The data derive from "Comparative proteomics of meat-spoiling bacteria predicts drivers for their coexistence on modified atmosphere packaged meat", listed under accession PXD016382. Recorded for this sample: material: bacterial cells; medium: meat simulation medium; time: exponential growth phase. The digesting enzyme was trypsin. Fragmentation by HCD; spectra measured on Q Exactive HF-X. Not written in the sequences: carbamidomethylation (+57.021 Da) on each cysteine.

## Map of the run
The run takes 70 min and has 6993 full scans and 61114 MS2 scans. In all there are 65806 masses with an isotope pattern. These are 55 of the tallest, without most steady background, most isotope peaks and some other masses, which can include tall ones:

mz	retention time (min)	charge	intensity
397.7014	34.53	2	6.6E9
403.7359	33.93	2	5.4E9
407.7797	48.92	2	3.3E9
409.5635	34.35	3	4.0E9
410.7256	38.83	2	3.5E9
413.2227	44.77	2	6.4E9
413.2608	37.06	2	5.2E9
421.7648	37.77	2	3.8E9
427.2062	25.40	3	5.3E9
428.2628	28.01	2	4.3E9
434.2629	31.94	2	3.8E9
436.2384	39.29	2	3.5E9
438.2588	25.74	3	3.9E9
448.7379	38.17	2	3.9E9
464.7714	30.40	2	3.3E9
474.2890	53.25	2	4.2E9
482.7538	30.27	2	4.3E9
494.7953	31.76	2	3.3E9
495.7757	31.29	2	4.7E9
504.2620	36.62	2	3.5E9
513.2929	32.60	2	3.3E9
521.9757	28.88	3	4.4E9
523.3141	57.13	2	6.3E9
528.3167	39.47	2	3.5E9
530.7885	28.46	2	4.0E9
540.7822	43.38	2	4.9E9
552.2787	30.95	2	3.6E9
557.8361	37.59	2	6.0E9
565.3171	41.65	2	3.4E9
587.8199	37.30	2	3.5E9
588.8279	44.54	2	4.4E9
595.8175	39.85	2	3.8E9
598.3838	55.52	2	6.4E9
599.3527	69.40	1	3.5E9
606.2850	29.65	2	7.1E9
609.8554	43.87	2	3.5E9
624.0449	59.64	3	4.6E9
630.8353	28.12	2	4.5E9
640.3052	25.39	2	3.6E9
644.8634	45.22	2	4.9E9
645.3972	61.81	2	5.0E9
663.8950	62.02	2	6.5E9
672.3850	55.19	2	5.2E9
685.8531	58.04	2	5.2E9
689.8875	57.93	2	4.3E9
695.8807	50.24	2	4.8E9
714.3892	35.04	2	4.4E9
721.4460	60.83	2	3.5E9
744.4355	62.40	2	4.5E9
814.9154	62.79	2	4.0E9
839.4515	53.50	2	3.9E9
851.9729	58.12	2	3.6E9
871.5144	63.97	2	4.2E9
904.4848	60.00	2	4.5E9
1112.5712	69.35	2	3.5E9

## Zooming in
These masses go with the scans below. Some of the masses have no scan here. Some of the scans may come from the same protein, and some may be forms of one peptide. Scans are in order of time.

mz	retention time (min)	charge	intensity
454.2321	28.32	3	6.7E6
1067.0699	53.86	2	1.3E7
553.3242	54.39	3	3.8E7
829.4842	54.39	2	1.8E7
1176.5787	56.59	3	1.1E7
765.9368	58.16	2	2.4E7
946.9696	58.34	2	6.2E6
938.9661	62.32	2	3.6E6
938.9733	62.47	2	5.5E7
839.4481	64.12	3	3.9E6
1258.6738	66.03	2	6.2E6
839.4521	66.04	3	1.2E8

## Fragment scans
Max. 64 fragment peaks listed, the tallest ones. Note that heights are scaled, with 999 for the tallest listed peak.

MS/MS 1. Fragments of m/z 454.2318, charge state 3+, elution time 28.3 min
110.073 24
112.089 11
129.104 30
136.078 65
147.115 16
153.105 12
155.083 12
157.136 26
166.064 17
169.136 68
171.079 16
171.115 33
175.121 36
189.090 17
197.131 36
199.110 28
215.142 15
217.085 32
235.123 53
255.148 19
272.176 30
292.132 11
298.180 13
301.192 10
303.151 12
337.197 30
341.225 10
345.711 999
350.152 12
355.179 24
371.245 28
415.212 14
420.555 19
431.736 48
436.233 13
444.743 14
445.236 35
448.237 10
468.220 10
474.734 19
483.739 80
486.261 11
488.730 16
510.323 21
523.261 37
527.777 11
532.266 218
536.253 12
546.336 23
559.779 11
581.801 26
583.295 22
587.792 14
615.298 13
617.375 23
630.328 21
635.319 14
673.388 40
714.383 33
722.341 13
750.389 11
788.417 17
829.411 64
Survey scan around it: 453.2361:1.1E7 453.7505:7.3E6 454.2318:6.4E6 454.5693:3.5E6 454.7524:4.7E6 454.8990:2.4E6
Top candidate: LEM(+15.99)HATM(+15.99)LTGPK (0.75); alternatively LEM(+15.99)HATM(+15.99)ITGPK (0.15)
The sequence fits with Ile and with Leu.
Source protein: Cell division protein FtsA (ftsA, A0A5F0MCU1)
Interpreted peaks for the first candidate: 110.073 H immonium; 147.115 y1; 215.142 a2; 301.192 y3; 486.261 y9++; 559.779 y10++; 615.298 y11-H2O++; 635.319 b6-CH4SO

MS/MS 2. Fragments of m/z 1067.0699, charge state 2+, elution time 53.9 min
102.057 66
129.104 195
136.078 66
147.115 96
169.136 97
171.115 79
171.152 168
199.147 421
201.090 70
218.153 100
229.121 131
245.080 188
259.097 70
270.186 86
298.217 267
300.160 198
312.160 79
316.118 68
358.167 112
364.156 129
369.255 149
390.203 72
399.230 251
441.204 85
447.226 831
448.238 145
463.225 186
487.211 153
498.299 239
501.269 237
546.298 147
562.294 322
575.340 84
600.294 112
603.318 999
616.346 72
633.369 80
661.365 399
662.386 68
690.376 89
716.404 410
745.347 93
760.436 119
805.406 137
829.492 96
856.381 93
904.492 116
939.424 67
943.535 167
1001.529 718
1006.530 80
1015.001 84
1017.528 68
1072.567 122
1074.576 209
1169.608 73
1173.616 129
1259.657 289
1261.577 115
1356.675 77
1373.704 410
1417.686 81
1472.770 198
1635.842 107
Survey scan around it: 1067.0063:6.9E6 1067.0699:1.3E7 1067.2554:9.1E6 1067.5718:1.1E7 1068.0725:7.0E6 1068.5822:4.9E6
Top candidate: VVVAEYVNGQMNIIGVGNEK (0.99)
Source protein: Cell division protein FtsA (ftsA, A0A5F0MCU1)
Interpreted peaks: 102.057 E immonium; 129.104 y1-H2O; 136.078 Y immonium; 147.115 y1; 171.115 internal-VA; 171.152 a2; 199.147 b2; 201.090 internal-AE; 270.186 internal-VVA; 298.217 b3; 300.160 internal-VAE; 364.156 internal-AEY; 369.255 b4; 390.203 y3; 399.230 internal-VVAE; 447.226 y4; 463.225 internal-VAEY; 498.299 b5; 546.298 y5; 603.318 y6; 633.369 a6; 661.365 b6; 716.404 y7; 760.436 b7; 829.492 y8; 943.535 y9; 1017.528 y19++; 1074.576 y10; 1259.657 y12; 1356.675 y13-NH3; 1373.704 y13; 1472.770 y14; 1635.842 y15

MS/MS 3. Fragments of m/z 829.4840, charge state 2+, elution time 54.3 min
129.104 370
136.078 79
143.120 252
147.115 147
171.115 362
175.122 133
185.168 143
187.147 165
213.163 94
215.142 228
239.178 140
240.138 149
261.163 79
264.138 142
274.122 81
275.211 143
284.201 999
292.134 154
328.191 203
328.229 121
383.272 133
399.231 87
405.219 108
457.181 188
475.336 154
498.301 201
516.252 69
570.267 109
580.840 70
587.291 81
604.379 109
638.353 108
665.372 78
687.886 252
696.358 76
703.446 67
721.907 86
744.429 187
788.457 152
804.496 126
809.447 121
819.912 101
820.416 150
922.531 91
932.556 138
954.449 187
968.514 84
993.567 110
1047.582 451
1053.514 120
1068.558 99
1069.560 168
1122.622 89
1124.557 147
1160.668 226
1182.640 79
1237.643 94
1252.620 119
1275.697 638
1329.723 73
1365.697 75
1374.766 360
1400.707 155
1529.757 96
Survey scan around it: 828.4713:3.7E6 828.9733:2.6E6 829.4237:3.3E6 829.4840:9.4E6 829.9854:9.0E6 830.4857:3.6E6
Top candidate: GIIVDIDQTVESIKK (0.99)
Source protein: Cell division protein FtsA (ftsA, A0A5F0MCU1)
Interpreted peaks: 129.104 y1-H2O; 143.120 a2; 147.115 y1; 171.115 b2; 185.168 internal-IV-CO; 213.163 internal-IV; 275.211 y2; 284.201 b3; 328.191 internal-IVD; 383.272 b4; 475.336 y4; 498.301 b5; 580.840 y10++; 604.379 y5; 638.353 y11++; 687.886 y12++; 703.446 y6; 744.429 y13++; 804.496 y7; 932.556 y8; 1047.582 y9; 1160.668 y10; 1275.697 y11; 1374.766 y12

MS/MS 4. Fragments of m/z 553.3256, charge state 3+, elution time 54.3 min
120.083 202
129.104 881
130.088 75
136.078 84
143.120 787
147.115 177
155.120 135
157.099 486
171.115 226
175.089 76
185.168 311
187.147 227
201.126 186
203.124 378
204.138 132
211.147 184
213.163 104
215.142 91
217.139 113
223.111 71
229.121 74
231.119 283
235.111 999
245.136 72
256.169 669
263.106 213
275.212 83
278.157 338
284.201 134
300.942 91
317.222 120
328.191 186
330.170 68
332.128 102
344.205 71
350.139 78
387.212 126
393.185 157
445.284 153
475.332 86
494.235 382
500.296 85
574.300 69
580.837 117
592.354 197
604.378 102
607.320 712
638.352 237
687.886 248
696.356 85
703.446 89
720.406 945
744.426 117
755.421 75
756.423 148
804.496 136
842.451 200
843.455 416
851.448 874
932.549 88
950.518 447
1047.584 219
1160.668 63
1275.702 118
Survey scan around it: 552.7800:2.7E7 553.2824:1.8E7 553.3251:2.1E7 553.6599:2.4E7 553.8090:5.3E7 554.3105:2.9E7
Same neutral mass as scan 3, at another charge and at about the same time. Recurring here: that scan's y8, y9, y10, y10++, y11, y11++, y12++ and y13++.
Top candidate: GIIVDIDQTVESIKK (0.99)
Source protein: Cell division protein FtsA (ftsA, A0A5F0MCU1)
Interpreted peaks: 129.104 y1-H2O; 130.088 y1-NH3; 143.120 a2; 147.115 y1; 171.115 b2; 275.212 y2; 284.201 b3; 328.191 internal-IVD; 330.170 internal-TVE; 475.332 y4; 580.837 y10++; 604.378 y5; 638.352 y11++; 687.886 y12++; 703.446 y6; 744.426 y13++; 756.423 b14++; 804.496 y7; 932.549 y8; 1047.584 y9; 1160.668 y10; 1275.702 y11
Probable second peptide in the scan: GVVMILTDMK (2+, m/z 553.81): 157.099 b2; 256.169 b3; 278.157 y2; 387.212 b4; 393.185 y3; 494.235 y4; 500.296 b5; 607.320 y5; 720.406 y6; 851.448 y7; 950.518 y8

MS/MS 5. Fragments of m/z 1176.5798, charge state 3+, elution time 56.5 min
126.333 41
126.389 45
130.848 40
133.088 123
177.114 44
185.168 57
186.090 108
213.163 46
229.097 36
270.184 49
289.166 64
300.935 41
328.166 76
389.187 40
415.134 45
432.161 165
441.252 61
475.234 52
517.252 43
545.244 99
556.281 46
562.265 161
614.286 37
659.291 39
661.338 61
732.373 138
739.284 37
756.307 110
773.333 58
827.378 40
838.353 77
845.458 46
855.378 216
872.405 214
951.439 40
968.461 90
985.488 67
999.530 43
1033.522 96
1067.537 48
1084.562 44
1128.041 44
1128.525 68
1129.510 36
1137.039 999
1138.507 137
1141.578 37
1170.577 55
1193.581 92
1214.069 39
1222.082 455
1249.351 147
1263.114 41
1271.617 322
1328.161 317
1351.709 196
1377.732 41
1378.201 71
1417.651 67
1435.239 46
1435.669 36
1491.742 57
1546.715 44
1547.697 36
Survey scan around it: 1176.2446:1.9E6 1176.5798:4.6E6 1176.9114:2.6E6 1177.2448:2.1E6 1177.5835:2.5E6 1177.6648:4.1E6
Top candidate: ANMDINNVIVGIPSNSVEIESCHGMIAVSGENR selected as M+1 (0.99)
Source protein: Cell division protein FtsA (ftsA, A0A5F0MCU1)
Interpreted peaks: 185.168 internal-VI-CO; 186.090 b2; 213.163 internal-VI; 229.097 internal-NN; 270.184 internal-IVG; 289.166 y2; 328.166 internal-NNV; 415.134 b4-NH3; 432.161 b4; 441.252 internal-INNV; 475.234 y4; 517.252 a5; 545.244 b5; 562.265 y5; 614.286 internal-PSNSVE; 659.291 b6; 661.338 y6; 732.373 y7; 756.307 b7-NH3; 773.333 b7; 845.458 y8; 855.378 b8-NH3; 872.405 b8; 968.461 b9-NH3; 985.488 b9; 1033.522 y10; 1067.537 b10-NH3; 1084.562 b10; 1128.041 y21-H2O++; 1128.525 y21-NH3++; 1137.039 y21++; 1141.578 b11; 1170.577 y11; 1193.581 y22++; 1222.082 y23++; 1263.114 y24-NH3++; 1271.617 y24++; 1328.161 y25++; 1351.709 b13; 1417.651 y13; 1491.742 y28++; 1546.715 y14

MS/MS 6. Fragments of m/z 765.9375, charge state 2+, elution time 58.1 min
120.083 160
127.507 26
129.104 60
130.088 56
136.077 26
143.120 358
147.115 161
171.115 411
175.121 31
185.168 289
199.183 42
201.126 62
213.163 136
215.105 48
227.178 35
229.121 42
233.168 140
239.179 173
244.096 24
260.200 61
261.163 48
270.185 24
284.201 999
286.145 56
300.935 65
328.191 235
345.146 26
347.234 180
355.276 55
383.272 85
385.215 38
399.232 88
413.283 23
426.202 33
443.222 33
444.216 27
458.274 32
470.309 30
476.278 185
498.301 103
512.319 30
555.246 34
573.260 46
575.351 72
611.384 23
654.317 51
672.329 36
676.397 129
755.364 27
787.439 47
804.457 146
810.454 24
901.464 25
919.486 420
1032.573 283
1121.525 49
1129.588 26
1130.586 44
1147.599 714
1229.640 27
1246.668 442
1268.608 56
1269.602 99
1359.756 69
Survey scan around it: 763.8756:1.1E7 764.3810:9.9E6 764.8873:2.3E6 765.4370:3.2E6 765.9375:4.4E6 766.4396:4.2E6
Top candidate: GIIVDIDQTVESIK selected as M+1 (0.99)
Source protein: Cell division protein FtsA (ftsA, A0A5F0MCU1)
Interpreted peaks: 129.104 y1-H2O; 130.088 y1-NH3; 143.120 a2; 147.115 y1; 171.115 b2; 185.168 internal-IV-CO; 199.183 internal-II-CO; 201.126 internal-TV; 213.163 internal-IV; 215.105 internal-VD; 227.178 internal-II; 229.121 internal-DI; 244.096 internal-DQ; 260.200 y2; 284.201 b3; 328.191 internal-IVD; 345.146 internal-DQT; 347.234 y3; 355.276 a4; 383.272 b4; 443.222 internal-VDID; 444.216 internal-DQTV; 476.278 y4; 498.301 b5; 575.351 y5; 611.384 b6; 676.397 y6; 804.457 y7; 919.486 y8; 1032.573 y9; 1129.588 y10-H2O; 1130.586 y10-H2O isotope; 1147.599 y10; 1229.640 y11-NH3; 1246.668 y11; 1359.756 y12

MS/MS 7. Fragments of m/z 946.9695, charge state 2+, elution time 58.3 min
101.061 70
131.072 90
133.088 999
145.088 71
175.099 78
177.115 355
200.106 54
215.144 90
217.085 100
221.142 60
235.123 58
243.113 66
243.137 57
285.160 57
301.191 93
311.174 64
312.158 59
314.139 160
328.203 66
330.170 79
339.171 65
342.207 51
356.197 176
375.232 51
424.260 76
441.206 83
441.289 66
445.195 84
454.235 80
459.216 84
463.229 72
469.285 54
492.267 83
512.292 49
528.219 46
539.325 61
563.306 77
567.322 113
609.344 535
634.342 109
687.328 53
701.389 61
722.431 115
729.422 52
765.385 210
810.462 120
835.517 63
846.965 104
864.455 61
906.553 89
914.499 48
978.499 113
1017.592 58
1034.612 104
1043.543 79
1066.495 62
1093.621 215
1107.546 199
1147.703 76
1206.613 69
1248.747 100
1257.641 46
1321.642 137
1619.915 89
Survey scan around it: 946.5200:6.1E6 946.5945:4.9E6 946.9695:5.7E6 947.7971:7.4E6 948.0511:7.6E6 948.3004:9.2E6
Top candidate: EISELDVENVMAAAM(+15.99)VR (0.99)
Source protein: Cell division protein FtsA (ftsA, A0A5F0MCU1)
Interpreted peaks: 215.144 a2; 243.137 b2; 312.158 b3-H2O; 330.170 b3; 441.206 b4-H2O; 459.216 b4; 492.267 y4; 563.306 y5; 634.342 y6; 687.328 b6; 701.389 y7-CH4SO; 765.385 y7; 864.455 y8; 914.499 y9-CH4SO; 978.499 y9; 1043.543 y10-CH4SO; 1107.546 y10; 1206.613 y11; 1257.641 y12-CH4SO; 1321.642 y12
Probable second peptide in the scan: AGAPTDMTIQALLPHLDK (2+, m/z 946.52): 200.106 b3; 375.232 y3; 512.292 y4; 609.344 y5; 722.431 y6; 835.517 y7; 906.553 y8; 1034.612 y9; 1147.703 y10; 1248.747 y11

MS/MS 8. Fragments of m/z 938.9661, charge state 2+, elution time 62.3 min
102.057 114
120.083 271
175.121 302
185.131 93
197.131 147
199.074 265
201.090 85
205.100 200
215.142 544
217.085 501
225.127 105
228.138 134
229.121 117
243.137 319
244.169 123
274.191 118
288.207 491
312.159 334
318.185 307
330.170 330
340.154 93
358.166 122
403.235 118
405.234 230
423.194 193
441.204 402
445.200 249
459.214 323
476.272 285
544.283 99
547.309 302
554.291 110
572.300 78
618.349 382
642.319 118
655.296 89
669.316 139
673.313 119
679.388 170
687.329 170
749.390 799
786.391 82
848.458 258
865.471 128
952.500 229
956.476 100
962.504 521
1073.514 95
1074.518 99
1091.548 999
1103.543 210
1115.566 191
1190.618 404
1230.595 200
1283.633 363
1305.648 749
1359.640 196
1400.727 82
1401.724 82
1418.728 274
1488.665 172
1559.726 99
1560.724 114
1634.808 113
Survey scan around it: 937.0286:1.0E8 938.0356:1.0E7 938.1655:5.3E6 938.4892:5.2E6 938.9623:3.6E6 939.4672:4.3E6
Relative to scan 7, the neutral mass is about 16.01 Da lighter. Recurring here: that scan's b2, b3, b4 and b6. Moved by the same mass: that scan's y4 to 476.272, y5 to 547.309, y6 to 618.349, y7 to 749.390, y8 to 848.458.
Top candidate: EISELDVENVMAAAMVR (0.90)
Source protein: Cell division protein FtsA (ftsA, A0A5F0MCU1)
Interpreted peaks: 102.057 a1; 175.121 y1; 199.074 internal-SE-H2O; 215.142 a2; 217.085 internal-SE; 225.127 b2-H2O; 229.121 internal-LD; 243.137 b2; 274.191 y2; 312.159 b3-H2O; 330.170 b3; 340.154 internal-ELD-H2O; 358.166 internal-ELD; 405.234 y3; 441.204 b4-H2O; 445.200 internal-SELD; 459.214 b4; 476.272 y4; 547.309 y5; 554.291 b5-H2O; 572.300 b5; 618.349 y6; 669.316 b6-H2O; 687.329 b6; 749.390 y7; 786.391 b7; 848.458 y8; 962.504 y9; 1074.518 y10-NH3; 1091.548 y10; 1190.618 y11; 1305.648 y12; 1400.727 y13-H2O; 1401.724 y13-H2O isotope; 1418.728 y13; 1634.808 y15

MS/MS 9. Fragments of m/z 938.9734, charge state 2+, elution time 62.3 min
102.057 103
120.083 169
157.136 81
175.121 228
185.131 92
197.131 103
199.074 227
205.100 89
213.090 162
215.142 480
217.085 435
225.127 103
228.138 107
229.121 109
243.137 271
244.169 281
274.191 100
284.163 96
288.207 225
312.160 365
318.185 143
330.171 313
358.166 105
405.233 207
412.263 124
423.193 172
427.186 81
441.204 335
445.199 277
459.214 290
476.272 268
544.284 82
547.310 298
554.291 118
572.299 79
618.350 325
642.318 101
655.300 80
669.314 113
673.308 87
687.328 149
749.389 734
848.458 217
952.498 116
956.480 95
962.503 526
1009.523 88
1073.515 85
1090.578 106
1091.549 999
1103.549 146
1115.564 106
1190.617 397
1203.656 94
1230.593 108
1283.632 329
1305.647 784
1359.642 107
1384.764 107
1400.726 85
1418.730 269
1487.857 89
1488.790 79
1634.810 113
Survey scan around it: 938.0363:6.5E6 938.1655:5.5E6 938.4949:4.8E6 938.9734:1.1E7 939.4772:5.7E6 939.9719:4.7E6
The same precursor as scan 8 and at about the same time. Recurring here: that scan's y7, y8, y9, y10, y11, y12, y13 and y15.
Top candidate: EISELDVENVMAAAMVR (0.99)
Source protein: Cell division protein FtsA (ftsA, A0A5F0MCU1)
Interpreted peaks: 102.057 a1; 175.121 y1; 199.074 internal-SE-H2O; 215.142 a2; 217.085 internal-SE; 225.127 b2-H2O; 229.121 internal-LD; 243.137 b2; 274.191 y2; 312.160 b3-H2O; 330.171 b3; 358.166 internal-ELD; 405.233 y3; 441.204 b4-H2O; 445.199 internal-SELD; 459.214 b4; 476.272 y4; 547.310 y5; 554.291 b5-H2O; 572.299 b5; 618.350 y6; 669.314 b6-H2O; 687.328 b6; 749.389 y7; 848.458 y8; 962.503 y9; 1091.549 y10; 1190.617 y11; 1305.647 y12; 1400.726 y13-H2O; 1418.730 y13; 1634.810 y15

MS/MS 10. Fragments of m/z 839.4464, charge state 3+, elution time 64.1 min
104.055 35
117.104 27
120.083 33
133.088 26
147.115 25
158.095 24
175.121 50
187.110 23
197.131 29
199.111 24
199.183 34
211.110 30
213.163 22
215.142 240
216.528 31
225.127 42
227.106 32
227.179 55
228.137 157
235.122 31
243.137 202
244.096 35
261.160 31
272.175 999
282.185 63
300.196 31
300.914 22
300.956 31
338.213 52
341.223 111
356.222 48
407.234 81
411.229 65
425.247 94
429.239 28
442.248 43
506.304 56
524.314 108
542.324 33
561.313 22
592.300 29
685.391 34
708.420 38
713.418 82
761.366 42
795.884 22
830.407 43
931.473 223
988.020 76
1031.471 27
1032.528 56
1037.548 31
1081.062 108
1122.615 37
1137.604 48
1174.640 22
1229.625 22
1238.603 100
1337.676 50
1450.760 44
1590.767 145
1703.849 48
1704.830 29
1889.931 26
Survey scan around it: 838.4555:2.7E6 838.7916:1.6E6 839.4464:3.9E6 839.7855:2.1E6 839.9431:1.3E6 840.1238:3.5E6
Top candidate: EIISVIPEEFIVDGFDGIRDPR (0.90)
Source protein: Cell division protein FtsA (ftsA, A0A5F0MCU1)
Interpreted peaks: 120.083 F immonium; 158.095 y1-NH3; 175.121 y1; 187.110 internal-SV; 199.111 internal-PE-CO; 199.183 internal-II-CO; 213.163 internal-VI; 215.142 a2; 225.127 b2-H2O; 227.106 internal-PE; 227.179 internal-II; 243.137 b2; 272.175 y2; 282.185 internal-ISV-H2O; 300.196 internal-ISV; 338.213 b3-H2O; 356.222 b3; 425.247 b4-H2O; 442.248 internal-DGIR; 524.314 b5-H2O; 542.324 b5; 713.418 y6; 931.473 y16++; 988.020 y17++; 1032.528 y9; 1037.548 y18++; 1081.062 y19++; 1137.604 y20++

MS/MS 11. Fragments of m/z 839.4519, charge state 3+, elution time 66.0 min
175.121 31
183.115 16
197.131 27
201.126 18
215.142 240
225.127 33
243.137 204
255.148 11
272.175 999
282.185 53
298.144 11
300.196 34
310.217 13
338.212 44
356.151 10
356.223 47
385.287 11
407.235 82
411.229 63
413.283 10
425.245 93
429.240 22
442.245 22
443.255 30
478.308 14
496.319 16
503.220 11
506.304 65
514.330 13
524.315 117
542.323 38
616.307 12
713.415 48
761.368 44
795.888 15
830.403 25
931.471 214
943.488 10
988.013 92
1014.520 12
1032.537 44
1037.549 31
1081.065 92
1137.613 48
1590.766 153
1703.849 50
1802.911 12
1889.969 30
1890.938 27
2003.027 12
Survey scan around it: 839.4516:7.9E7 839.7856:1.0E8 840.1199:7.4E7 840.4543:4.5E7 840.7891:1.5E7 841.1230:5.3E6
Same precursor as scan 10, but 2 min later. Shared peaks include that scan's y2, y6, y9, y16++, y17++, y18++, y19++ and y20++.
Top candidate: EIISVIPEEFIVDGFDGIRDPR (0.90)
Source protein: Cell division protein FtsA (ftsA, A0A5F0MCU1)
Interpreted peaks: 175.121 y1; 183.115 internal-IS-H2O; 201.126 internal-IS; 215.142 a2; 225.127 b2-H2O; 243.137 b2; 255.148 y2-NH3; 272.175 y2; 282.185 internal-ISV-H2O; 300.196 internal-ISV; 310.217 internal-VIP; 338.212 b3-H2O; 356.151 internal-PEE; 356.223 b3; 413.283 internal-IISV; 425.245 b4-H2O; 442.245 internal-DGIR; 443.255 b4; 503.220 internal-PEEF; 514.330 a5; 524.315 b5-H2O; 542.323 b5; 616.307 internal-PEEFI; 713.415 y6; 931.471 y16++; 988.013 y17++; 1014.520 y9-H2O; 1032.537 y9; 1037.549 y18++; 1081.065 y19++; 1137.613 y20++

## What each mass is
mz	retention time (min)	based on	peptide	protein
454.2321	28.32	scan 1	LEM(+15.99)HATM(+15.99)LTGPK (I or L uncertain)	ftsA
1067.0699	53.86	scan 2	VVVAEYVNGQMNIIGVGNEK	ftsA
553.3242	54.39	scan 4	GIIVDIDQTVESIKK	ftsA
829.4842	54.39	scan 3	GIIVDIDQTVESIKK	ftsA
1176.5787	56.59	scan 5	ANMDINNVIVGIPSNSVEIESCHGMIAVSGENR selected as M+1	ftsA
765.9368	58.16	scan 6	GIIVDIDQTVESIK selected as M+1	ftsA
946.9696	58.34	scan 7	EISELDVENVMAAAM(+15.99)VR	ftsA
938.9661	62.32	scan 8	EISELDVENVMAAAMVR	ftsA
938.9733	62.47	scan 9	EISELDVENVMAAAMVR	ftsA
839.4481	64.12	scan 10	EIISVIPEEFIVDGFDGIRDPR	ftsA
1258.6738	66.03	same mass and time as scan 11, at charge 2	EIISVIPEEFIVDGFDGIRDPR	ftsA
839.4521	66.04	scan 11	EIISVIPEEFIVDGFDGIRDPR	ftsA

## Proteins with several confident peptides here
- Scans 1, 2, 3, 4, 5, 6, 7, 8, 9, 10 and 11: 7 peptides of Cell division protein FtsA (ftsA, A0A5F0MCU1). These scans cover residues 19-38, 45-59, 68-117, 124-145 and 152-163 of its 436 residues.